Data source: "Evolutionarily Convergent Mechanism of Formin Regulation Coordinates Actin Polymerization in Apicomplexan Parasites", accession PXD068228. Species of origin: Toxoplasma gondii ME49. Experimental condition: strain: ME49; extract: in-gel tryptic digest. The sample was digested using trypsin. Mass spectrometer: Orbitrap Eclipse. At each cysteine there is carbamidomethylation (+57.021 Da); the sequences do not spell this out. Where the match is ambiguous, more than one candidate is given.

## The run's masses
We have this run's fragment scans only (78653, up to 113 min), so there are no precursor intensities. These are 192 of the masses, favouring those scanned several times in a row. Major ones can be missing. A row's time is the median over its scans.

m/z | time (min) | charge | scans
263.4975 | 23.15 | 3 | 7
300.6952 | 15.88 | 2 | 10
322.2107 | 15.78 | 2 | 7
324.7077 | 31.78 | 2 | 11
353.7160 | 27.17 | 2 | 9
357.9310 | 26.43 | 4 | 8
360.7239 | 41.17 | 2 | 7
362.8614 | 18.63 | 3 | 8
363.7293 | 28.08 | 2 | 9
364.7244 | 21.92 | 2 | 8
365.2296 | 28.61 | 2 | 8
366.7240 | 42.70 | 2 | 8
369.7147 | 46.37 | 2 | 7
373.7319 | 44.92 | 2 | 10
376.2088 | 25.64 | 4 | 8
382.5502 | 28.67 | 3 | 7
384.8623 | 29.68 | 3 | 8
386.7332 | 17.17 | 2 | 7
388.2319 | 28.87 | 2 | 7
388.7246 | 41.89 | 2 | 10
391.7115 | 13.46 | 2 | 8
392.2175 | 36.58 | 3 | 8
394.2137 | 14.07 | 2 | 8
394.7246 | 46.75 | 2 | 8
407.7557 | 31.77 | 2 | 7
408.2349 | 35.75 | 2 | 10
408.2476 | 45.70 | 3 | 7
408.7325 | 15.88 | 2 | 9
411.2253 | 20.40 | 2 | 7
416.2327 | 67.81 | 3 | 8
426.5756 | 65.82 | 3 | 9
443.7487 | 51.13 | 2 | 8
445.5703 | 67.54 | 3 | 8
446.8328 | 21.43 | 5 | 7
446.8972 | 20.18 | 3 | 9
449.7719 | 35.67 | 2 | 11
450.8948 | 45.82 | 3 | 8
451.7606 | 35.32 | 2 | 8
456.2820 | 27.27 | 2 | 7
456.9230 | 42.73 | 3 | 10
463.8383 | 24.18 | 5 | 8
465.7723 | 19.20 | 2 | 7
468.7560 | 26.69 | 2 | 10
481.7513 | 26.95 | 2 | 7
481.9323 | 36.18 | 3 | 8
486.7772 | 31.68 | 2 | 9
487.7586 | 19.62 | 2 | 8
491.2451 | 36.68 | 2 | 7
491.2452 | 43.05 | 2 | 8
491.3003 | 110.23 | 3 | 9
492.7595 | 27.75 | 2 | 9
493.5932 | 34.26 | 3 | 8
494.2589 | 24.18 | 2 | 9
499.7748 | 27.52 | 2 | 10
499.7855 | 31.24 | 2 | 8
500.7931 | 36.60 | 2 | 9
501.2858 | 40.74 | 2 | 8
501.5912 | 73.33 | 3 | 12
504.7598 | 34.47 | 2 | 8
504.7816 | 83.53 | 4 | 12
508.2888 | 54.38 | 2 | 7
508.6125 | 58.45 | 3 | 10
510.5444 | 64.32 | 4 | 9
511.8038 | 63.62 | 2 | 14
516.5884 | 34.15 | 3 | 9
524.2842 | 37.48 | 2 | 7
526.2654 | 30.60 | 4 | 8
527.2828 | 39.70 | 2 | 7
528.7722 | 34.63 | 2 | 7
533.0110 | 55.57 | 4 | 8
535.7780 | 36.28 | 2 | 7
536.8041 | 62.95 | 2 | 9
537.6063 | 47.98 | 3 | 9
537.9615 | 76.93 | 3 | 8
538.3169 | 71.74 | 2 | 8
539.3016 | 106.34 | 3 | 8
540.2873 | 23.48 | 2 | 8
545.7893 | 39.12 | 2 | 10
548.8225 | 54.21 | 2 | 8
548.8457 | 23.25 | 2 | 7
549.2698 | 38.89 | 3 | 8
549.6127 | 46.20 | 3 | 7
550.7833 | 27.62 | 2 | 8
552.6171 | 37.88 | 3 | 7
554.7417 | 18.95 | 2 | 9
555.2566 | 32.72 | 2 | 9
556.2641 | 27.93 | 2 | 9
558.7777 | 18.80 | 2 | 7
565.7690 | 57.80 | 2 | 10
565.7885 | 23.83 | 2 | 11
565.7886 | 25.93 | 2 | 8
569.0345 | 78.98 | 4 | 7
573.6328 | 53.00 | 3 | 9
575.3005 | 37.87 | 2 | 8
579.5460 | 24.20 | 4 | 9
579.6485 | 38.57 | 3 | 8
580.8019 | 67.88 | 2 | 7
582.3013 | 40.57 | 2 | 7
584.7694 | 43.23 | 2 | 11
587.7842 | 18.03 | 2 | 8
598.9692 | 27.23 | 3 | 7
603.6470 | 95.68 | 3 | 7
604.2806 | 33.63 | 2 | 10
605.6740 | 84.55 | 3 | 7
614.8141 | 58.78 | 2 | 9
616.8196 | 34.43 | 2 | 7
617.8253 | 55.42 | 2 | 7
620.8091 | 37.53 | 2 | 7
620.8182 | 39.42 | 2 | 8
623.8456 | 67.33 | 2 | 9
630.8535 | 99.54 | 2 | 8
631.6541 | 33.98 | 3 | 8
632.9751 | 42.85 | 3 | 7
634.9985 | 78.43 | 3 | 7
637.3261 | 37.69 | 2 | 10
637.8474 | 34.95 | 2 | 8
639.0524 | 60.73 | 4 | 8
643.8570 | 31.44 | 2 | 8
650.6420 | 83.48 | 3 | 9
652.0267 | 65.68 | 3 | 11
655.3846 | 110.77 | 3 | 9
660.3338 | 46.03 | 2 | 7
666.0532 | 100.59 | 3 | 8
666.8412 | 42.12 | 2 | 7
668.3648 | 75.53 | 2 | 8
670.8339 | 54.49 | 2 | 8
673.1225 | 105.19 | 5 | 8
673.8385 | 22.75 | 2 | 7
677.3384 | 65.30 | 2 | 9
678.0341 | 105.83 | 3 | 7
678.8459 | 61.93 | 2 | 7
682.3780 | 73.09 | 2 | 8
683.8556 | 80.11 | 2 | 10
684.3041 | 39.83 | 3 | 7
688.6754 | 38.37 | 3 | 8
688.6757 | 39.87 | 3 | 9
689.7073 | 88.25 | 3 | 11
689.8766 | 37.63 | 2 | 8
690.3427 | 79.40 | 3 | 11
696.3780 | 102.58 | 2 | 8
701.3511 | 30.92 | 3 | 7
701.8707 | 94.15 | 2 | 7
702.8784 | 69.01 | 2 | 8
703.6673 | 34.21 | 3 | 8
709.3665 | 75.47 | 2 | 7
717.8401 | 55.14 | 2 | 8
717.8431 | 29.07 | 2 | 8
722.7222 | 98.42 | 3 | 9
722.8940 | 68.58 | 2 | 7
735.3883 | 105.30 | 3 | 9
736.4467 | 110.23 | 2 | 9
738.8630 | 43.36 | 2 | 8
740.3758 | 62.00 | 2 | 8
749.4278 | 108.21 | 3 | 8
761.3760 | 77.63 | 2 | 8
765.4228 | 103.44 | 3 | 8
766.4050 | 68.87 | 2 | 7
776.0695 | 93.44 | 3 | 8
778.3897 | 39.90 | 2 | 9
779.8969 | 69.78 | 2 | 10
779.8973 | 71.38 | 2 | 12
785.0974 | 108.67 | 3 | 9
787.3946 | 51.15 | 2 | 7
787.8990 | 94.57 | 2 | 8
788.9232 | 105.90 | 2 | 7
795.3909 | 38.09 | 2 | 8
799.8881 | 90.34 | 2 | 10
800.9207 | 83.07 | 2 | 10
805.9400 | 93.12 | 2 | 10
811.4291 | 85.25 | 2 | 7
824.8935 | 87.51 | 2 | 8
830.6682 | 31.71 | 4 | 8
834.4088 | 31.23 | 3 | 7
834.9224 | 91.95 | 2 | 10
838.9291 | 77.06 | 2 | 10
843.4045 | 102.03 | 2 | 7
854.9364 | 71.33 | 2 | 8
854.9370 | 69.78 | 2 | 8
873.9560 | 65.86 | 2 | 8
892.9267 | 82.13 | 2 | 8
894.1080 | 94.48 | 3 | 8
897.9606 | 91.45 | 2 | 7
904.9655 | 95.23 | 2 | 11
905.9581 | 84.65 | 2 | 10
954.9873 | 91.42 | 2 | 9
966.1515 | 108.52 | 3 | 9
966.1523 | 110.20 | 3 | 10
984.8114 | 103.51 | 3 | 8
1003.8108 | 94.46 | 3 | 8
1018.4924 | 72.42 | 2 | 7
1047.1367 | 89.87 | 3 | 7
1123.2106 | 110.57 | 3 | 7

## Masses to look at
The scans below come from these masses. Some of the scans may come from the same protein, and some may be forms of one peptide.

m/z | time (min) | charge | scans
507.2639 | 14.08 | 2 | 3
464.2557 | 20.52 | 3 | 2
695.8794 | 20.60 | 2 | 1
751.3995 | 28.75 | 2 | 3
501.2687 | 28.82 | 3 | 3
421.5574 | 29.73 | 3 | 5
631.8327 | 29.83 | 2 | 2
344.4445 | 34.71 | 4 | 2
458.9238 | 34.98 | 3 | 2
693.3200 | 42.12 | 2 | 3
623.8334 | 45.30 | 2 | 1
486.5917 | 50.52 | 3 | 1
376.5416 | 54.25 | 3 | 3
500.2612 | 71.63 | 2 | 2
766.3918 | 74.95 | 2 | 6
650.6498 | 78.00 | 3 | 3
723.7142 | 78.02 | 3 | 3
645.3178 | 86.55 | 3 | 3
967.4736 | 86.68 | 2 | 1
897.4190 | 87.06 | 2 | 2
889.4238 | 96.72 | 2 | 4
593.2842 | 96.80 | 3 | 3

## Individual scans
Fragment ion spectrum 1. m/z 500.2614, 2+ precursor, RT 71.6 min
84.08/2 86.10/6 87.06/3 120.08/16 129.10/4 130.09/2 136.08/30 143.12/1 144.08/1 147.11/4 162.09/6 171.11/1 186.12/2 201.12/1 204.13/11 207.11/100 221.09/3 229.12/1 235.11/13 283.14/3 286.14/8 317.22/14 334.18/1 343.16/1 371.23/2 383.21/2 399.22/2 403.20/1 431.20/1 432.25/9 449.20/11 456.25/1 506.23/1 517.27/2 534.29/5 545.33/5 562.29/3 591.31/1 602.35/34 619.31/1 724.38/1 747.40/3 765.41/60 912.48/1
Putative IDs:
- SFYGLDLGK (confidence 0.99)
Ions assigned: {"y1": 147.11, "y2": 204.13, "y3": 317.22, "y4": 432.25, "y5": 545.33, "y6": 602.35, "y7": 765.41, "y7^2": 383.21, "y8": 912.48, "b2": 235.11, "y1-H2O": 129.10, "y1-NH3": 130.09, "y2-H2O": 186.12, "y7-H2O": 747.40, "a2": 207.11, "internal GL-CO": 143.12, "internal GL": 171.11, "internal LD-CO": 201.12, "internal YG": 221.09, "internal LD": 229.12, "internal GLD": 286.14, "internal YGL": 334.18, "internal GLDL": 399.22, "internal YGLD": 449.20, "immonium K-NH3": 84.08, "immonium L/I": 86.10, "immonium F": 120.08, "immonium Y": 136.08}

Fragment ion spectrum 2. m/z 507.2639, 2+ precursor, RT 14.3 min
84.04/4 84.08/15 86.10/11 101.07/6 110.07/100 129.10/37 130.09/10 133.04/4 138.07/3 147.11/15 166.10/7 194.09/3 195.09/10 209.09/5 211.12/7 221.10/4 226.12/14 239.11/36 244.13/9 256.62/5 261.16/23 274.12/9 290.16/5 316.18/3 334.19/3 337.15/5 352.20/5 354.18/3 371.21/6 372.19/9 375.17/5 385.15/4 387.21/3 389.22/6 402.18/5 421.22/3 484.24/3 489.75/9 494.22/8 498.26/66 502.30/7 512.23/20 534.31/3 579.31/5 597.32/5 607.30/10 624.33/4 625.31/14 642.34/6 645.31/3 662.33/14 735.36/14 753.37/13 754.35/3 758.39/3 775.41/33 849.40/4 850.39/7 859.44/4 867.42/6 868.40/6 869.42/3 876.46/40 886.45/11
Putative IDs:
- HTLCLQNK (confidence 0.99)
Ions assigned: {"y1": 147.11, "y2": 261.16, "y3": 389.22, "y4": 502.30, "y5": 662.33, "y6": 775.41, "y7": 876.46, "b2": 239.11, "b3": 352.20, "b4": 512.23, "b4^2": 256.62, "b5": 625.31, "b6": 753.37, "b7": 867.42, "y1-H2O": 129.10, "y1-NH3": 130.09, "y2-NH3": 244.13, "y3-H2O": 371.21, "y3-NH3": 372.19, "y5-NH3": 645.31, "y6-NH3": 758.39, "y7-NH3": 859.44, "b2-H2O": 221.10, "b3-H2O": 334.19, "b4-H2O": 494.22, "b5-H2O": 607.30, "b6-H2O": 735.36, "b7-H2O": 849.40, "b7-NH3": 850.39, "a2": 211.12, "a4": 484.24, "a5": 597.32, "parent-H2O^2": 498.26, "internal LC": 274.12, "internal TLC": 375.17, "internal LCL": 387.21, "internal CLQ": 402.18, "immonium Q-NH3": 84.04, "immonium K-NH3": 84.08, "immonium L/I": 86.10, "immonium Q": 101.07, "immonium H": 110.07, "immonium C(cam)": 133.04}

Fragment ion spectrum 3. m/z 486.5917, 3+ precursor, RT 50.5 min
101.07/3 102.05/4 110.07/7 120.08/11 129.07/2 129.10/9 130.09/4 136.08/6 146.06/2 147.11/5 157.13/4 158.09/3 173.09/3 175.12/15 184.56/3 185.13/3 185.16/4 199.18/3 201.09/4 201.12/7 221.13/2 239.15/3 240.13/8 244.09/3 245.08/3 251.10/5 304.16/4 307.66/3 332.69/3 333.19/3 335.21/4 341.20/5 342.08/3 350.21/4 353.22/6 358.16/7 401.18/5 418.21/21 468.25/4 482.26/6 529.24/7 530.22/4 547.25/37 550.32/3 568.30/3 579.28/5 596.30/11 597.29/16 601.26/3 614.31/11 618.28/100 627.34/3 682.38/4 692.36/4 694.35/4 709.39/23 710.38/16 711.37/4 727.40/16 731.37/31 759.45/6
Putative IDs:
- QKLEDILAENER (confidence 0.99)
Ions assigned: {"y1": 175.12, "y2": 304.16, "y3": 418.21, "y4": 547.25, "y5": 618.28, "y6": 731.37, "b5": 614.31, "b5^2": 307.66, "b6": 727.40, "y1-NH3": 158.09, "y3-NH3": 401.18, "y4-H2O": 529.24, "y4-NH3": 530.22, "y5-NH3": 601.26, "b2-H2O": 239.15, "b2-NH3": 240.13, "b2-H2O^2": 120.08, "b3-NH3": 353.22, "b4-NH3": 482.26, "b5-H2O": 596.30, "b5-NH3": 597.29, "b6-H2O": 709.39, "b6-NH3": 710.38, "a1": 101.07, "internal LA-CO": 157.13, "internal AE-CO": 173.09, "internal LA": 185.13, "internal AE": 201.09, "internal EN": 244.09, "internal ED": 245.08, "internal LED": 358.16, "immonium E": 102.05}

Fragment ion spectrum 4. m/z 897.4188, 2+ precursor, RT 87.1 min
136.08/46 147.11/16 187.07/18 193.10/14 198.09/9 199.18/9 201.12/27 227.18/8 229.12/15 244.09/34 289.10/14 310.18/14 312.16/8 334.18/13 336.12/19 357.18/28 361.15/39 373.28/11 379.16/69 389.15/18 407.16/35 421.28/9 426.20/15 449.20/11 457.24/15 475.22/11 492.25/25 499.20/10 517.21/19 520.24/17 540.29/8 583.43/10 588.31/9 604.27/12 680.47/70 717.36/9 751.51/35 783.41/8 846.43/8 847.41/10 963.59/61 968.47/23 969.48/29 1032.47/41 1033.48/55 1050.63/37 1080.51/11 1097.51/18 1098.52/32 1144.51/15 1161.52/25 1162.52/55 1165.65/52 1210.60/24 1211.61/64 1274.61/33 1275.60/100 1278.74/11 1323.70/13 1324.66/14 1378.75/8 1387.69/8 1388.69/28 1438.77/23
Putative IDs:
- ADGYILEGEELM(ox)FYK (confidence 0.99)
Ions assigned: {"y1": 147.11, "y2": 310.18, "y3": 457.24, "y4": 604.27, "y5": 717.36, "y8": 1032.47, "y9": 1161.52, "y10": 1274.61, "y11": 1387.69, "b2": 187.07, "b3": 244.09, "b4": 407.16, "b5": 520.24, "y8-CH4SO": 968.47, "y9-CH4SO": 1097.51, "y9-NH3": 1144.51, "y10-CH4SO": 1210.60, "b4-H2O": 389.15, "a4": 379.16, "a5": 492.25, "internal GYI": 334.18, "internal DGY": 336.12, "internal DGYI": 449.20, "immonium Y": 136.08}
Likely also present: DIQCLDSPDAPPILLK (2+, m/z 897.97): b2 229.12, b3 357.18, y3 373.28, b4 517.21, y6 680.47, y7 751.51, y9 963.59, y10 1050.63, y11 1165.65

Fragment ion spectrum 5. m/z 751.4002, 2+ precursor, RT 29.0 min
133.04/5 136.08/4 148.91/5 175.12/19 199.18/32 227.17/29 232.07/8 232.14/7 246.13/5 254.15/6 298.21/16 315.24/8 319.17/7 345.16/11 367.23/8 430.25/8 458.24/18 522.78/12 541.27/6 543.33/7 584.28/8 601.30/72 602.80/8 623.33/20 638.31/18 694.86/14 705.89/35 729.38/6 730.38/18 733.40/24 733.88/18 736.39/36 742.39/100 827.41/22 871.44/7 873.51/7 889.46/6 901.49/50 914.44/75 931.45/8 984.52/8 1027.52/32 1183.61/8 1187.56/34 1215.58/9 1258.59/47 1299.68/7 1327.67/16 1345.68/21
Putative IDs:
- LLACISSRPGQSGR (confidence 0.99)
Ions assigned: {"y1": 175.12, "y2": 232.14, "y3": 319.17, "y6": 601.30, "y10^2": 522.78, "y11^2": 602.80, "y12^2": 638.31, "y13^2": 694.86, "b2": 227.17, "b3": 298.21, "b4": 458.24, "b8": 901.49, "b11": 1183.61, "b13": 1327.67, "y6-NH3": 584.28, "y8-NH3": 827.41, "y9-NH3": 914.44, "y10-NH3": 1027.52, "y11-NH3": 1187.56, "y12-NH3": 1258.59, "a2": 199.18, "a4": 430.25, "a13": 1299.68, "parent-H2O^2": 742.39, "internal AC": 232.07, "internal LAC": 345.16, "immonium C(cam)": 133.04}

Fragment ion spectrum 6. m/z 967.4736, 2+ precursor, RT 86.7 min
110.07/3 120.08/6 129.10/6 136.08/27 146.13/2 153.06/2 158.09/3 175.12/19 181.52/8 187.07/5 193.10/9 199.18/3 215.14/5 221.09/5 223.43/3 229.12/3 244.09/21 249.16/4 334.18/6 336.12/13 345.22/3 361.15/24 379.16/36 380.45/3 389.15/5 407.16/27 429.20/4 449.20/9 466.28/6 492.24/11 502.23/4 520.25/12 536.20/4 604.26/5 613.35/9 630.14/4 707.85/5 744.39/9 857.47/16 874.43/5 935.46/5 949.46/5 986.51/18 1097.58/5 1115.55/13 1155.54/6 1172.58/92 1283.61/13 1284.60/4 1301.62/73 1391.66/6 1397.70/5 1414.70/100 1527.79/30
Against scan 4, the neutral mass is about 140.11 Da heavier. Recurring here: scan 4's b2, b3, b4 and b5. Shifted by that mass: that scan's y4 to 744.39 (y5 here), y5 to 857.47 (y6 here), y8 to 1172.58 (y9 here), y9 to 1301.62 (y10 here), y10 to 1414.70 (y11 here).
Putative IDs:
- ADGYILEGEELMFYKR (confidence 0.99)
Ions assigned: {"y1": 175.12, "y3": 466.28, "y4": 613.35, "y5": 744.39, "y6": 857.47, "y7": 986.51, "y8": 1115.55, "y9": 1172.58, "y10": 1301.62, "y11": 1414.70, "y11^2": 707.85, "y12": 1527.79, "y14^2": 874.43, "b2": 187.07, "b3": 244.09, "b4": 407.16, "b5": 520.25, "y1-NH3": 158.09, "y9-NH3": 1155.54, "y10-H2O": 1283.61, "y10-NH3": 1284.60, "b4-H2O": 389.15, "b5-H2O": 502.23, "a4": 379.16, "a5": 492.24, "internal GY-CO": 193.10, "internal GY": 221.09, "internal GYI": 334.18, "internal DGY": 336.12, "internal DGYI": 449.20, "immonium F": 120.08, "immonium Y": 136.08}

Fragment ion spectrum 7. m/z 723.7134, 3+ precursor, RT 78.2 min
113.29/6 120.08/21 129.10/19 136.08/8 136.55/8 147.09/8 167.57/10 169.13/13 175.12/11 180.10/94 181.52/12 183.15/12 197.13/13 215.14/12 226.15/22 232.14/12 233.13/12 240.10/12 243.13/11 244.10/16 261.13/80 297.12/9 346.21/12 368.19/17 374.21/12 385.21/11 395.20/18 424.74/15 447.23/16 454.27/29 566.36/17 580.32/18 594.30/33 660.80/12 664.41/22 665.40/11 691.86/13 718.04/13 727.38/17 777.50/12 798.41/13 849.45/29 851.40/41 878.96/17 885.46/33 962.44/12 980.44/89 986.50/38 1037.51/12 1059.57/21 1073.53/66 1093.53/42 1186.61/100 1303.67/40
Putative IDs:
- QQGVPKLDPLLEEQFNTGR (confidence 0.99)
Ions assigned: {"y1": 175.12, "y2": 232.14, "y4": 447.23, "y5": 594.30, "y7": 851.40, "y8": 980.44, "y9": 1093.53, "y11": 1303.67, "y15^2": 878.96, "y8-H2O": 962.44, "b2-NH3": 240.10, "b3-NH3": 297.12, "b4-H2O": 395.20, "b8-NH3": 849.45, "b8-H2O^2": 424.74, "b10-NH3": 1059.57, "parent-NH3^3": 718.04, "internal PKLD": 454.27, "immonium F": 120.08}
Likely also present: LM(ox)LSTSAFSFQAK (2+, m/z 723.87): b2 261.13, y3 346.21, b3 374.21, y6 727.38, y7 798.41, y9 986.50, y10 1073.53, y11 1186.61

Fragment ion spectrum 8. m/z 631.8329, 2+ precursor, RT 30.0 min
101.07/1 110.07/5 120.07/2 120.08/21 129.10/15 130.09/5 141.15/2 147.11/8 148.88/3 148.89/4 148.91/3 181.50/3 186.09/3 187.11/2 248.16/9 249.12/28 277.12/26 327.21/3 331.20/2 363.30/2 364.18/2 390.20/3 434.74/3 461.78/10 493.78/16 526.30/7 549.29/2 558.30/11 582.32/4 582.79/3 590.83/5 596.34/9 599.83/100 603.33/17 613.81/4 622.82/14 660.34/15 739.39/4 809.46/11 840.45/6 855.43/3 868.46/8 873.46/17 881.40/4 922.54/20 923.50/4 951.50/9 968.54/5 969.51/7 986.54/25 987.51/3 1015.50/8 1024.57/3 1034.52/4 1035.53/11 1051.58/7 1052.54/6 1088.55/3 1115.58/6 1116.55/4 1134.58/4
Putative IDs:
- FELGRPPAM(ox)TK (confidence 0.99)
Ions assigned: {"y1": 147.11, "y2": 248.16, "y6": 660.34, "y8": 873.46, "y9": 986.54, "y9^2": 493.78, "y10": 1115.58, "y10^2": 558.30, "b2": 277.12, "b3": 390.20, "b5": 603.33, "b8": 868.46, "b8^2": 434.74, "b9": 1015.50, "b10": 1116.55, "y1-H2O": 129.10, "y1-NH3": 130.09, "y6-CH4SO": 596.34, "y8-CH4SO": 809.46, "y9-CH4SO": 922.54, "y9-H2O": 968.54, "y9-NH3": 969.51, "y9-CH4SO^2": 461.78, "y10-CH4SO": 1051.58, "y10-CH4SO^2": 526.30, "y10-H2O^2": 549.29, "b9-CH4SO": 951.50, "a2": 249.12, "a9": 987.51, "a10": 1088.55, "parent-CH4SO^2": 599.83, "parent-H2O^2": 622.82, "internal LGR": 327.21, "immonium F": 120.08}

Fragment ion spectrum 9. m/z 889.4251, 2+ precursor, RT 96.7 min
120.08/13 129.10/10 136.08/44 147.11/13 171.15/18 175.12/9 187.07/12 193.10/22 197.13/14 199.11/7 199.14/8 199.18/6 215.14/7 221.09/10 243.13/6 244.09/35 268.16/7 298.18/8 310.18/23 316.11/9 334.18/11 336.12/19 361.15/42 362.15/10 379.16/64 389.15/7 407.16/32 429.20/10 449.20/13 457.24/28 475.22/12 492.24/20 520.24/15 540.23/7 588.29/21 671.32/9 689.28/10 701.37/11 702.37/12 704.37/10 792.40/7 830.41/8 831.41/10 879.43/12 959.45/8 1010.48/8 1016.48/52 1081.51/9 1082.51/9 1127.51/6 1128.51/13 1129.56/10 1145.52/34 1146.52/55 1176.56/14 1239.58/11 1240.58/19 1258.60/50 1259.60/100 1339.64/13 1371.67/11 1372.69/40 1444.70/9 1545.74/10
Compared with scan 4, the neutral mass is about 15.99 Da lighter. The peaks in common include that scan's b2, b3, b4, b5, y1, y2 and y3. Moved by the same mass: scan 4's y4 to 588.29, y5 to 701.37, y8 to 1016.48, y9 to 1145.52, y10 to 1258.60.
Putative IDs:
- ADGYILEGEELMFYK (confidence 0.99)
Ions assigned: {"y1": 147.11, "y2": 310.18, "y3": 457.24, "y4": 588.29, "y5": 701.37, "y6": 830.41, "y7": 959.45, "y8": 1016.48, "y9": 1145.52, "y10": 1258.60, "y11": 1371.67, "b2": 187.07, "b3": 244.09, "b4": 407.16, "b5": 520.24, "y1-H2O": 129.10, "y9-H2O": 1127.51, "y10-H2O": 1240.58, "b4-H2O": 389.15, "a4": 379.16, "a5": 492.24, "internal EGE": 316.11, "internal GYI": 334.18, "internal DGY": 336.12, "internal DGYI": 449.20, "immonium F": 120.08, "immonium Y": 136.08}

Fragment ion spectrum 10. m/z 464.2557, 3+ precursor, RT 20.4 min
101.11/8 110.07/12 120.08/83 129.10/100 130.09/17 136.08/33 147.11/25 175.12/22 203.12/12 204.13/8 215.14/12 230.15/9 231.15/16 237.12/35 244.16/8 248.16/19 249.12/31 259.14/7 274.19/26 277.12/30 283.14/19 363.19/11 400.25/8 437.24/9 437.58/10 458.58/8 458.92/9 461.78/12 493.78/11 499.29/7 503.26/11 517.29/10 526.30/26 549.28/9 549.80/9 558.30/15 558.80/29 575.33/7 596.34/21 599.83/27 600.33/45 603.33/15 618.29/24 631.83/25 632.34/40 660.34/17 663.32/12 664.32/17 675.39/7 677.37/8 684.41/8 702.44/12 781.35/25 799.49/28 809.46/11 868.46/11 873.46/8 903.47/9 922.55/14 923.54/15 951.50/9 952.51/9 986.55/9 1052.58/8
Against scan 8, this peptide measures about 128.09 Da heavier. The peaks in common include that scan's y1, y2, y6, y8, y9, y9^2 and y10^2.
Putative IDs:
- KFELGRPPAM(ox)TK (confidence 0.99)
Ions assigned: {"y1": 147.11, "y2": 248.16, "y6": 660.34, "y8": 873.46, "y8^2": 437.24, "y9": 986.55, "y9^2": 493.78, "y10^2": 558.30, "y11^2": 631.83, "b5": 575.33, "y1-H2O": 129.10, "y1-NH3": 130.09, "y2-H2O": 230.15, "y6-CH4SO": 596.34, "y8-CH4SO": 809.46, "y9-CH4SO": 922.55, "y9-CH4SO^2": 461.78, "y10-CH4SO^2": 526.30, "y11-CH4SO^2": 599.83, "b2-NH3": 259.14, "a1": 101.11, "parent-NH3^3": 458.58, "immonium F": 120.08, "parent-NH3^3+i": 458.92}

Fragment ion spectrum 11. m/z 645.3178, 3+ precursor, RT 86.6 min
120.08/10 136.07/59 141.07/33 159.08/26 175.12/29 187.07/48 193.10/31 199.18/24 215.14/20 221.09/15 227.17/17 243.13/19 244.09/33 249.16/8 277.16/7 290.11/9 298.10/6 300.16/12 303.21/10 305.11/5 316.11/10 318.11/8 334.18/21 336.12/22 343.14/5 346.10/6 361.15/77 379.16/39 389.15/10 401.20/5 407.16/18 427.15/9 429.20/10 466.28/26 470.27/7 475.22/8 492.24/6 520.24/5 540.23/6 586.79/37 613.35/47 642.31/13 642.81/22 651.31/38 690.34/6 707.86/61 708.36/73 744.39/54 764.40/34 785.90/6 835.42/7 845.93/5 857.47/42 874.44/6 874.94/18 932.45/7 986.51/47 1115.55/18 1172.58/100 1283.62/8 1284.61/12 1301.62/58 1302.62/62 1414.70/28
The same neutral mass as scan 6, in a different charge state and at about the same time. The peaks in common include scan 6's y6, y7, y8, y9, y10, y11, y11^2 and y14^2.
Putative IDs:
- ADGYILEGEELMFYKR (confidence 0.99)
Ions assigned: {"y1": 175.12, "y2": 303.21, "y3": 466.28, "y4": 613.35, "y5": 744.39, "y6": 857.47, "y7": 986.51, "y8": 1115.55, "y9": 1172.58, "y9^2": 586.79, "y10": 1301.62, "y10^2": 651.31, "y11": 1414.70, "y11^2": 707.86, "y12^2": 764.40, "y13^2": 845.93, "y14^2": 874.44, "b2": 187.07, "b3": 244.09, "b4": 407.16, "b5": 520.24, "y10-H2O": 1283.62, "y10-H2O^2": 642.31, "b4-H2O": 389.15, "a2": 159.08, "a4": 379.16, "a5": 492.24, "internal GY-CO": 193.10, "internal IL-CO": 199.18, "internal LE-CO": 215.14, "internal GY": 221.09, "internal IL": 227.17, "internal LE": 243.13, "internal YI-CO": 249.16, "internal YI": 277.16, "internal EGE-H2O": 298.10, "internal LEG": 300.16, "internal EGE": 316.11, "internal GYI": 334.18, "internal DGY": 336.12, "immonium F": 120.08, "immonium Y": 136.07, "y11^2+i": 708.36, "y10+i": 1302.62}

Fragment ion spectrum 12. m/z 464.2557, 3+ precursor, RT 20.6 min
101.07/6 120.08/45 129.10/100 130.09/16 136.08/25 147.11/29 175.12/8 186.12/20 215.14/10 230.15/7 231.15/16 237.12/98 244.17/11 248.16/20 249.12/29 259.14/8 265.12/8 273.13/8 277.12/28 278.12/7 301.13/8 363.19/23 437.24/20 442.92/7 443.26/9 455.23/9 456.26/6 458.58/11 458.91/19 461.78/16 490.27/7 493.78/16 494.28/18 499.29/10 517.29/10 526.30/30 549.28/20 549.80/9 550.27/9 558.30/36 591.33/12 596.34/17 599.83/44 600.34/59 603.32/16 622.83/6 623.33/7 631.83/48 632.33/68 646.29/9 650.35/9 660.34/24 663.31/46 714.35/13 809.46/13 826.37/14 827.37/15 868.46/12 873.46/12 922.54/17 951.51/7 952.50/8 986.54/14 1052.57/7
The same precursor as scan 10 and at about the same time. The peaks in common include that scan's y1, y2, y6, y8, y9, y9^2, y10^2 and y11^2.
Putative IDs:
- KFELGRPPAM(ox)TK (confidence 0.99)
Ions assigned: {"y1": 147.11, "y2": 248.16, "y6": 660.34, "y8": 873.46, "y9": 986.54, "y9^2": 493.78, "y10^2": 558.30, "y11^2": 631.83, "b11^2": 622.83, "y1-H2O": 129.10, "y1-NH3": 130.09, "y2-H2O": 230.15, "y5-CH4SO": 499.29, "y6-CH4SO": 596.34, "y8-CH4SO": 809.46, "y9-CH4SO": 922.54, "y9-CH4SO^2": 461.78, "y10-CH4SO^2": 526.30, "y11-CH4SO^2": 599.83, "y11-NH3^2": 623.33, "b2-NH3": 259.14, "b9-NH3^2": 490.27, "parent-CH4SO^3": 442.92, "parent-NH3^3": 458.58, "internal ELGR": 456.26, "immonium F": 120.08, "parent-CH4SO^3+i": 443.26, "y9^2+i": 494.28, "y11-CH4SO^2+i": 600.34, "y11^2+i": 632.33}

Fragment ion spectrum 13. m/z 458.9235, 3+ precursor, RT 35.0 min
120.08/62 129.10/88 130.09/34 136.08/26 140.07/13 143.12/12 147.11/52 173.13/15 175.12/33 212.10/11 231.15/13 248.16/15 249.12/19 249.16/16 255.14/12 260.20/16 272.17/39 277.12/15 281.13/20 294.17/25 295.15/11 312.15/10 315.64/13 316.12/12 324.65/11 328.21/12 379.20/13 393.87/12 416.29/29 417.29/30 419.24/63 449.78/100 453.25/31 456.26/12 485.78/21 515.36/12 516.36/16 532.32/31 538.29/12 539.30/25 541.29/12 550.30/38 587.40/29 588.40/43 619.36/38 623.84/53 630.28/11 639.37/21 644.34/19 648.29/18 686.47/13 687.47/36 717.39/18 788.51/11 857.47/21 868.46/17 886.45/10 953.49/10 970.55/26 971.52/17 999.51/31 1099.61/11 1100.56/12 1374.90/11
Compared with scan 10, this peptide measures about 16.00 Da lighter. The peaks in common include scan 10's y1 and y2. Moved by the same mass, divided by the ion's charge: that scan's y6 to 644.34, y8 to 857.47, y9 to 970.55, y9^2 to 485.78, y10^2 to 550.30.
Putative IDs:
- KFELGRPPAMTK (confidence 0.99)
Ions assigned: {"y1": 147.11, "y2": 248.16, "y3": 379.20, "y6": 644.34, "y8": 857.47, "y9": 970.55, "y9^2": 485.78, "y10": 1099.61, "y10^2": 550.30, "y11^2": 623.84, "y1-H2O": 129.10, "y1-NH3": 130.09, "y10-H2O^2": 541.29, "parent-NH3^3": 453.25, "internal ELGR": 456.26, "immonium F": 120.08}

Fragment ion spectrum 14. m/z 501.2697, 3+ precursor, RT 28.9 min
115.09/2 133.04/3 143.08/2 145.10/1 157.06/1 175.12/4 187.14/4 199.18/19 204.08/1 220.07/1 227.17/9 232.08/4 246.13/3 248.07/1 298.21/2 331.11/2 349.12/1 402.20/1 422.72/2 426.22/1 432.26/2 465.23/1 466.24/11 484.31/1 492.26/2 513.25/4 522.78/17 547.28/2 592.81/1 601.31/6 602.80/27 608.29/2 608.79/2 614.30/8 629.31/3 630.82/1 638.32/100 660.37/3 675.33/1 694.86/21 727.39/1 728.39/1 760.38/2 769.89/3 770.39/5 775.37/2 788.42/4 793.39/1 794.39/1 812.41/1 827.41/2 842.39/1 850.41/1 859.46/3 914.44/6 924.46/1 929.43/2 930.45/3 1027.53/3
Same neutral mass as scan 5, at another charge and at about the same time. Recurring here: scan 5's b2, b3, y1, y6, y10^2, y11^2, y12^2 and y13^2.
Putative IDs:
- LLACISSRPGQSGR (confidence 0.99)
Ions assigned: {"y1": 175.12, "y6": 601.31, "y8^2": 422.72, "y9^2": 466.24, "y10^2": 522.78, "y11^2": 602.80, "y11^3": 402.20, "y12^2": 638.32, "y13^2": 694.86, "b2": 227.17, "b3": 298.21, "y8-NH3": 827.41, "y9-NH3": 914.44, "y10-NH3": 1027.53, "y12-H2O^2": 629.31, "a2": 199.18, "internal AC-CO": 204.08, "internal AC": 232.08, "immonium C(cam)": 133.04}
Likely also present: CSTLPRPEETTITSNHR (4+, m/z 500.50): b2 248.07, b3 349.12, y3 426.22, y4 513.25, y5 614.30, b7 812.41

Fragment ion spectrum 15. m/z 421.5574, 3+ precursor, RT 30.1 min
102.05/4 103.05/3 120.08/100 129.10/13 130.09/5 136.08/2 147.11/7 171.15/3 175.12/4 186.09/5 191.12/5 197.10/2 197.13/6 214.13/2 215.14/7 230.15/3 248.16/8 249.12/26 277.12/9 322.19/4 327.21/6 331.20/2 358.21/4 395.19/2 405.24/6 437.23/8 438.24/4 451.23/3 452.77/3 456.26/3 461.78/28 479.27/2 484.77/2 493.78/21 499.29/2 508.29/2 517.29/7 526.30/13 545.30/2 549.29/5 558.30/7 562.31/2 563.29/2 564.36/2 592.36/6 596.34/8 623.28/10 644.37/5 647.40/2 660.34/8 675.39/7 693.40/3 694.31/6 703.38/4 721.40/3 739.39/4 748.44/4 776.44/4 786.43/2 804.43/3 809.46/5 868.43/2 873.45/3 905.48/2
Same neutral mass as scan 8, at another charge and at about the same time. The peaks in common include scan 8's b2, y1, y2, y6, y9^2 and y10^2.
Putative IDs:
- FELGRPPAM(ox)TK (confidence 0.99)
Ions assigned: {"y1": 147.11, "y2": 248.16, "y3": 395.19, "y5": 563.29, "y6": 660.34, "y8^2": 437.23, "y9^2": 493.78, "y10^2": 558.30, "b2": 277.12, "y1-H2O": 129.10, "y1-NH3": 130.09, "y2-H2O": 230.15, "y5-CH4SO": 499.29, "y6-CH4SO": 596.34, "y8-CH4SO": 809.46, "y8-CH4SO^2": 405.24, "y9-CH4SO^2": 461.78, "y9-H2O^2": 484.77, "y10-CH4SO^2": 526.30, "y10-H2O^2": 549.29, "a2": 249.12, "internal GR": 214.13, "internal LGR": 327.21, "internal ELGR": 456.26, "immonium E": 102.05, "immonium F": 120.08}

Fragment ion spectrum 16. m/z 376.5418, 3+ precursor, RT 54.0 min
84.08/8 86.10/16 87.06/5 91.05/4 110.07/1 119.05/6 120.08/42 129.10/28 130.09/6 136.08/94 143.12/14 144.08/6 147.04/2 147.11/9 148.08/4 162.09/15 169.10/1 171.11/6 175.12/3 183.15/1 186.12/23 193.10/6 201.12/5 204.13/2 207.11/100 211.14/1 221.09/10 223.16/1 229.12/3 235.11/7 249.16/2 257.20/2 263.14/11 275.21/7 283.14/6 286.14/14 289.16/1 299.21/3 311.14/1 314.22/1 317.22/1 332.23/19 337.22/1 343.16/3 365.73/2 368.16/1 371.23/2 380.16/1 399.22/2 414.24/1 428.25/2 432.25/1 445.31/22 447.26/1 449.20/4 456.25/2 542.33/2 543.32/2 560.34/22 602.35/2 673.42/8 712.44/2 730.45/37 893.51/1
Against scan 1, this peptide measures about 128.10 Da heavier. Recurring here: that scan's b2 and y1. Shifted by that mass: scan 1's y2 to 332.23 (y3 here), y3 to 445.31 (y4 here), y4 to 560.34 (y5 here), y5 to 673.42 (y6 here), y6 to 730.45 (y7 here).
Putative IDs:
- SFYGLDLGKK (confidence 0.99)
Ions assigned: {"y1": 147.11, "y2": 275.21, "y3": 332.23, "y4": 445.31, "y4^2": 223.16, "y5": 560.34, "y6": 673.42, "y6^2": 337.22, "y7": 730.45, "y7^2": 365.73, "y8": 893.51, "y8^2": 447.26, "b2": 235.11, "y1-H2O": 129.10, "y1-NH3": 130.09, "y2-H2O": 257.20, "y3-H2O": 314.22, "y5-H2O": 542.33, "y5-NH3": 543.32, "y7-H2O": 712.44, "b3-H2O": 380.16, "a2": 207.11, "internal GL-CO": 143.12, "internal GL": 171.11, "internal GK": 186.12, "internal YG-CO": 193.10, "internal LD-CO": 201.12, "internal YG": 221.09, "internal LD": 229.12, "internal FY-CO": 283.14, "internal GLD": 286.14, "internal LGK": 299.21, "internal FY": 311.14, "internal FYG": 368.16, "internal GLDL": 399.22, "internal DLGK": 414.24, "internal YGLD": 449.20, "immonium K-NH3": 84.08, "immonium L/I": 86.10, "immonium F": 120.08, "immonium Y": 136.08}

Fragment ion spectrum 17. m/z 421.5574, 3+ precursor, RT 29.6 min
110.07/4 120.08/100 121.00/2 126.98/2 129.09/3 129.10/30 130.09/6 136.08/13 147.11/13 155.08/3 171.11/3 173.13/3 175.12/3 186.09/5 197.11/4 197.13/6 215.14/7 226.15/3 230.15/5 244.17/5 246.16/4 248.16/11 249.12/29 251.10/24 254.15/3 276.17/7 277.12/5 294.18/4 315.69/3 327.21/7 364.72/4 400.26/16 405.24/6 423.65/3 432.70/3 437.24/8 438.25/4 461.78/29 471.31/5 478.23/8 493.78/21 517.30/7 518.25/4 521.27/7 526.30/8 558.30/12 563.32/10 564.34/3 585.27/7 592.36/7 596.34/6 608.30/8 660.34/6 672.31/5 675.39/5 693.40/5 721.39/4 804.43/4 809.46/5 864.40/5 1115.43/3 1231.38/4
Same precursor as scan 15. The peaks in common include scan 15's b2, y1, y2, y6, y8^2, y9^2 and y10^2.
Putative IDs:
- FELGRPPAM(ox)TK (confidence 0.99)
Ions assigned: {"y1": 147.11, "y2": 248.16, "y6": 660.34, "y8^2": 437.24, "y9^2": 493.78, "y10^2": 558.30, "b2": 277.12, "y1-H2O": 129.10, "y1-NH3": 130.09, "y2-H2O": 230.15, "y6-CH4SO": 596.34, "y8-CH4SO": 809.46, "y8-CH4SO^2": 405.24, "y9-CH4SO^2": 461.78, "y10-CH4SO^2": 526.30, "a2": 249.12, "internal LGR": 327.21, "immonium F": 120.08}

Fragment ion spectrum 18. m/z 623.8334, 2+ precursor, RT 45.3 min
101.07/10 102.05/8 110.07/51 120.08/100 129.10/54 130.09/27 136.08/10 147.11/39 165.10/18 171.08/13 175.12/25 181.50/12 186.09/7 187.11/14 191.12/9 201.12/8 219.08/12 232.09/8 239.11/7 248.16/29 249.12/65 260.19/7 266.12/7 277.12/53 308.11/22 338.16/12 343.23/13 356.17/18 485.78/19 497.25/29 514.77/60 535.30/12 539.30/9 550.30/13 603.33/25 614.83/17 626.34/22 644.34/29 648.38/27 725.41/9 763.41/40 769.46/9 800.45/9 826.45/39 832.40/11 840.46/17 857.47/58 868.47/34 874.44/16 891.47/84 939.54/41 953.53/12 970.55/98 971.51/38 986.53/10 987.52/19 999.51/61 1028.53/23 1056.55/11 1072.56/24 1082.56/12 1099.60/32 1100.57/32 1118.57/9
Compared with scan 15, the neutral mass is about 16.00 Da lighter. Shared peaks include that scan's b2, y1 and y2. Shifted by that mass, divided by the ion's charge: scan 15's y6 to 644.34, y9^2 to 485.78, y10^2 to 550.30.
Putative IDs:
- FELGRPPAMTK (confidence 0.99)
Ions assigned: {"y1": 147.11, "y2": 248.16, "y6": 644.34, "y7": 800.45, "y8": 857.47, "y9": 970.55, "y9^2": 485.78, "y10": 1099.60, "y10^2": 550.30, "b2": 277.12, "b5": 603.33, "b8": 868.47, "b9": 999.51, "y1-H2O": 129.10, "y1-NH3": 130.09, "y6-H2O": 626.34, "y9-NH3": 953.53, "a2": 249.12, "a9": 971.51, "parent-H2O^2": 614.83, "immonium E": 102.05, "immonium F": 120.08}

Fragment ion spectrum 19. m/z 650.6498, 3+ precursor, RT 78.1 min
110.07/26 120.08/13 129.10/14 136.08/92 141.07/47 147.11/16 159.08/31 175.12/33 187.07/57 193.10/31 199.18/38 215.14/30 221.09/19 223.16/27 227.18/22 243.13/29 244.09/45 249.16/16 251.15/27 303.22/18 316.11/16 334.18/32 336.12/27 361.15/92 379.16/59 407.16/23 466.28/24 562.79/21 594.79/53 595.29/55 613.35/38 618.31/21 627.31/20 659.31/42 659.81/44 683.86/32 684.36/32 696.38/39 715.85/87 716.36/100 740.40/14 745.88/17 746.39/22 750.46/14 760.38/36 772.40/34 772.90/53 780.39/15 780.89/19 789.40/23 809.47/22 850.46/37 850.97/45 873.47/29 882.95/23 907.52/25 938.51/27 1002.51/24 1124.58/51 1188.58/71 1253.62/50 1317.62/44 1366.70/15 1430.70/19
Against scan 6, the neutral mass is about 15.99 Da heavier. The peaks in common include scan 6's b2, b3, b4, y1, y3 and y4. Shifted by that mass: scan 6's y5 to 760.38, y6 to 873.47, y7 to 1002.51, y9 to 1188.58, y10 to 1317.62.
Putative IDs:
- ADGYILEGEELM(ox)FYKR (confidence 0.99)
Ions assigned: {"y1": 175.12, "y2": 303.22, "y3": 466.28, "y4": 613.35, "y5": 760.38, "y6": 873.47, "y7": 1002.51, "y9": 1188.58, "y9^2": 594.79, "y10": 1317.62, "y10^2": 659.31, "y11": 1430.70, "y11^2": 715.85, "y12^2": 772.40, "b2": 187.07, "b3": 244.09, "b4": 407.16, "y5-CH4SO": 696.38, "y6-CH4SO": 809.47, "y7-CH4SO": 938.51, "y9-CH4SO": 1124.58, "y9-CH4SO^2": 562.79, "y10-CH4SO": 1253.62, "y10-CH4SO^2": 627.31, "y11-CH4SO": 1366.70, "y11-CH4SO^2": 683.86, "y12-CH4SO^2": 740.40, "a2": 159.08, "a4": 379.16, "internal EGE": 316.11, "internal GYI": 334.18, "internal DGY": 336.12, "immonium F": 120.08, "immonium Y": 136.08, "y9^2+i": 595.29, "y10^2+i": 659.81, "y11-CH4SO^2+i": 684.36, "y11^2+i": 716.36, "y12^2+i": 772.90}

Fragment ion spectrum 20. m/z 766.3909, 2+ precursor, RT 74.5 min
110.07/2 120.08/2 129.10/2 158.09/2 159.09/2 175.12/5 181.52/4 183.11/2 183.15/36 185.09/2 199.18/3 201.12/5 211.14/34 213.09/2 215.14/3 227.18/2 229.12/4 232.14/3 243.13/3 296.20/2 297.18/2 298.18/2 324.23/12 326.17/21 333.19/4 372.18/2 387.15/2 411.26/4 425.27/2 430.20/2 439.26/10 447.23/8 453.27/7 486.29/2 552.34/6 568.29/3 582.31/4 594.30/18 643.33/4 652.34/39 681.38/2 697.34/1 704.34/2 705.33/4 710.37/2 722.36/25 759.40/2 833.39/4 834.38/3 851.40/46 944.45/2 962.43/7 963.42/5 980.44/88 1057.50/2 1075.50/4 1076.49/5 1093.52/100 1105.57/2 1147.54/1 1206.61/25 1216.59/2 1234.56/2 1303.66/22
Relative to scan 7, the neutral mass is about 637.35 Da lighter. Recurring here: that scan's y1, y2, y4, y5, y7, y8, y9 and y11.
Putative IDs:
- LDPLLEEQFNTGR (confidence 0.99)
Ions assigned: {"y1": 175.12, "y2": 232.14, "y3": 333.19, "y4": 447.23, "y5": 594.30, "y6": 722.36, "y7": 851.40, "y8": 980.44, "y9": 1093.52, "y10": 1206.61, "y11": 1303.66, "y11^2": 652.34, "b2": 229.12, "b3": 326.17, "b4": 439.26, "b5": 552.34, "b6": 681.38, "y1-NH3": 158.09, "y4-NH3": 430.20, "y6-H2O": 704.34, "y6-NH3": 705.33, "y7-H2O": 833.39, "y7-NH3": 834.38, "y8-H2O": 962.43, "y8-NH3": 963.42, "y11-H2O^2": 643.33, "a2": 201.12, "a3": 298.18, "a4": 411.26, "internal PL-CO": 183.15, "internal DP-CO": 185.09, "internal LL-CO": 199.18, "internal PL": 211.14, "internal DP": 213.09, "internal LE-CO": 215.14, "internal LL": 227.18, "internal LE": 243.13, "internal PLL": 324.23, "internal EEQ": 387.15, "internal PLLE": 453.27, "internal PLLEE": 582.31, "internal PLLEEQ": 710.37, "immonium F": 120.08}

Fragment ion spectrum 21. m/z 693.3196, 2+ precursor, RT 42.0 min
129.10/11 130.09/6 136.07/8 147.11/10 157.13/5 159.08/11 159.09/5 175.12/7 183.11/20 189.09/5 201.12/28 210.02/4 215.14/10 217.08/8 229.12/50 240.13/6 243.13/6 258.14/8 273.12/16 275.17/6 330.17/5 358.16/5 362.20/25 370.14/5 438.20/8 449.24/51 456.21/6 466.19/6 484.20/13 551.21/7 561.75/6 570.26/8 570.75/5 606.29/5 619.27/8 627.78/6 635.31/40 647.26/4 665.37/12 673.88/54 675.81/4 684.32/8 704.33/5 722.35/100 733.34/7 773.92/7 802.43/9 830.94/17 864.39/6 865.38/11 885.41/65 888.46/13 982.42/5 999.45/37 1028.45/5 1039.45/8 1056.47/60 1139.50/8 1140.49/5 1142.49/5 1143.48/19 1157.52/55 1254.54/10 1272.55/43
Putative IDs:
- LDTGNYSWSSQK (confidence 0.99)
Ions assigned: {"y1": 147.11, "y2": 275.17, "y3": 362.20, "y4": 449.24, "y5": 635.31, "y6": 722.35, "y7": 885.41, "y8": 999.45, "y9": 1056.47, "y10": 1157.52, "y11": 1272.55, "b2": 229.12, "b3": 330.17, "y1-H2O": 129.10, "y1-NH3": 130.09, "y2-NH3": 258.14, "y6-H2O": 704.33, "y8-NH3": 982.42, "y9-NH3": 1039.45, "y10-H2O": 1139.50, "y10-NH3": 1140.49, "y10-H2O^2": 570.26, "y10-NH3^2": 570.75, "y11-H2O": 1254.54, "y11-H2O^2": 627.78, "b5-NH3": 484.20, "b6-NH3": 647.26, "a2": 201.12, "parent-H2O^2": 684.32, "internal TG": 159.08, "internal DT-CO": 189.09, "internal DT": 217.08, "internal TGN": 273.12, "immonium Y": 136.07, "immonium W": 159.09}

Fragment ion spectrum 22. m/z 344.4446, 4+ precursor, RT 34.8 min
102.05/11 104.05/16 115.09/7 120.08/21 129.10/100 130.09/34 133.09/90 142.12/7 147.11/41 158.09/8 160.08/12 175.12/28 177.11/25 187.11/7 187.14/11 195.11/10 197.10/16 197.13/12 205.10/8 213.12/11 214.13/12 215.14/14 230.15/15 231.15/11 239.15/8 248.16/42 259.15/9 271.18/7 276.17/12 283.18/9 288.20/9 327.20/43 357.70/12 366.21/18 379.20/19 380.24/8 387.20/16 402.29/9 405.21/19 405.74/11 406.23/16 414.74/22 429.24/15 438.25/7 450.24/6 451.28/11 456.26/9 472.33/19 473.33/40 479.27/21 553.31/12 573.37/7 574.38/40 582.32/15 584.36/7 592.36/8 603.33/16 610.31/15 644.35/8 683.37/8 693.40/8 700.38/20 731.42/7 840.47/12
Same neutral mass as scan 13, in a different charge state and at about the same time. Recurring here: that scan's y1, y2, y3 and y6.
Putative IDs:
- KFELGRPPAMTK (confidence 0.99)
Ions assigned: {"y1": 147.11, "y2": 248.16, "y3": 379.20, "y4": 450.24, "y6": 644.35, "y8^2": 429.24, "b2": 276.17, "b3": 405.21, "b6": 731.42, "b6^2": 366.21, "b7^2": 414.74, "y1-H2O": 129.10, "y1-NH3": 130.09, "y2-H2O": 230.15, "b2-NH3": 259.15, "b3-H2O": 387.20, "b6-NH3^2": 357.70, "b7-H2O^2": 405.74, "b7-NH3^2": 406.23, "internal ELGR": 456.26, "immonium E": 102.05, "immonium M": 104.05, "immonium F": 120.08}

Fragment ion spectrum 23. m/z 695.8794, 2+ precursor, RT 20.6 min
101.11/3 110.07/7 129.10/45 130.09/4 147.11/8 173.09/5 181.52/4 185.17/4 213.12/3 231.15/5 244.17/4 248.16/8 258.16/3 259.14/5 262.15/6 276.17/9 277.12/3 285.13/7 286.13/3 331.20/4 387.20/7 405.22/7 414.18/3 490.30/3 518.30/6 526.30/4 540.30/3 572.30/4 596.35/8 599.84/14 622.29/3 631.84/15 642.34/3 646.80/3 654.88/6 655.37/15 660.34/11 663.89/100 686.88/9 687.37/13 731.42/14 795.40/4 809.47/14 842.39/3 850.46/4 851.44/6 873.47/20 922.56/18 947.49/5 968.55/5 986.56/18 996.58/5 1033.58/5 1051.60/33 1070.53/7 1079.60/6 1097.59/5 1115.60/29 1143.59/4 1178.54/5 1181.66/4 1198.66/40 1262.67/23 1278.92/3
The same neutral mass as scan 10, at another charge and at about the same time. The peaks in common include that scan's y1, y2, y6, y8, y9 and y11^2.
Putative IDs:
- KFELGRPPAM(ox)TK (confidence 0.99)
Ions assigned: {"y1": 147.11, "y2": 248.16, "y6": 660.34, "y8": 873.47, "y9": 986.56, "y10": 1115.60, "y11": 1262.67, "y11^2": 631.84, "b2": 276.17, "b3": 405.22, "b4": 518.30, "b6": 731.42, "b9": 996.58, "b10": 1143.59, "b10^2": 572.30, "y1-H2O": 129.10, "y1-NH3": 130.09, "y6-CH4SO": 596.35, "y6-H2O": 642.34, "y8-CH4SO": 809.47, "y9-CH4SO": 922.56, "y9-H2O": 968.55, "y10-CH4SO": 1051.60, "y10-H2O": 1097.59, "y11-CH4SO": 1198.66, "y11-CH4SO^2": 599.84, "b2-H2O": 258.16, "b2-NH3": 259.14, "b3-H2O": 387.20, "b10-CH4SO": 1079.60, "a1": 101.11, "a4": 490.30, "parent-CH4SO^2": 663.89, "parent-H2O^2": 686.88, "parent-NH3^2": 687.37}

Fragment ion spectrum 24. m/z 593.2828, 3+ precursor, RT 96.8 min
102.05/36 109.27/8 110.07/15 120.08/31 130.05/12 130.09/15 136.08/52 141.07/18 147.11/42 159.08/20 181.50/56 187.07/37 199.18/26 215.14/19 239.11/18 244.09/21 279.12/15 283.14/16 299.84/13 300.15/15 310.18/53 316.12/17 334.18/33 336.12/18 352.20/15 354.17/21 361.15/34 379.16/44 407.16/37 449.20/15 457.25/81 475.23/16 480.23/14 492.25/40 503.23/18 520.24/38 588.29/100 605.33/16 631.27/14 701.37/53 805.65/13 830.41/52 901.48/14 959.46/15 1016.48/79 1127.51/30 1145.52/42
Same neutral mass as scan 9, in a different charge state and at about the same time. The peaks in common include that scan's y2, y3, y4, y5, y6, y7, y8 and y9.
Putative IDs:
- ADGYILEGEELMFYK (confidence 0.99)
Ions assigned: {"y1": 147.11, "y2": 310.18, "y3": 457.25, "y4": 588.29, "y5": 701.37, "y6": 830.41, "y7": 959.46, "y7^2": 480.23, "y8": 1016.48, "y9": 1145.52, "b2": 187.07, "b3": 244.09, "b4": 407.16, "b5": 520.24, "y1-NH3": 130.09, "y9-H2O": 1127.51, "a2": 159.08, "a4": 379.16, "a5": 492.25, "internal MF": 279.12, "internal LEG": 300.15, "internal EGE": 316.12, "internal GYI": 334.18, "internal DGY": 336.12, "internal DGYI": 449.20, "immonium E": 102.05, "immonium F": 120.08, "immonium Y": 136.08}

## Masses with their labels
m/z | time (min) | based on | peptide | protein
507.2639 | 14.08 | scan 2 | HTLCLQNK | RPS8
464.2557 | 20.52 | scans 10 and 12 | KFELGRPPAM(ox)TK | RPS8
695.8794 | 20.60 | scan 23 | KFELGRPPAM(ox)TK | RPS8
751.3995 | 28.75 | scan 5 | LLACISSRPGQSGR | RPS8
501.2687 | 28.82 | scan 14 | LLACISSRPGQSGR | RPS8
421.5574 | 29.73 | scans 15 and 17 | FELGRPPAM(ox)TK | RPS8
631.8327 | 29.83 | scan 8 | FELGRPPAM(ox)TK | RPS8
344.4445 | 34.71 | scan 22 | KFELGRPPAMTK | RPS8
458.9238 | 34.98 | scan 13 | KFELGRPPAMTK | RPS8
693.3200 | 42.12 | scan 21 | LDTGNYSWSSQK | RPS8
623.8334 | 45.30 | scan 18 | FELGRPPAMTK | RPS8
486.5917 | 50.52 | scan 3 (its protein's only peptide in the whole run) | QKLEDILAENER | Uncharacterized protein (A0A125YHH2) (rests on one peptide)
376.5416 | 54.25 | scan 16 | SFYGLDLGKK | RPS8
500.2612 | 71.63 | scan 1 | SFYGLDLGK | RPS8
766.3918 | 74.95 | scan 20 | LDPLLEEQFNTGR | RPS8
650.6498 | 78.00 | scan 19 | ADGYILEGEELM(ox)FYKR | RPS8
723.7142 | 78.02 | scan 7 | QQGVPKLDPLLEEQFNTGR | RPS8
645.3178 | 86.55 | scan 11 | ADGYILEGEELMFYKR | RPS8
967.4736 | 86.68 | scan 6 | ADGYILEGEELMFYKR | RPS8
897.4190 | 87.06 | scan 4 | ADGYILEGEELM(ox)FYK | RPS8
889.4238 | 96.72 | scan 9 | ADGYILEGEELMFYK | RPS8
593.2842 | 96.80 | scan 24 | ADGYILEGEELMFYK | RPS8

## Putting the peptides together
- Scans 1, 2, 4, 5, 6, 7, 8, 9, 10, 11, 12, 13, 14, 15, 16, 17, 18, 19, 20, 21, 22, 23 and 24: 11 peptides of 40S ribosomal protein S8 (RPS8, A0A125YN52). These scans cover residues 26-37, 60-71, 115-124, 139-146 and 149-197 of its 205 residues.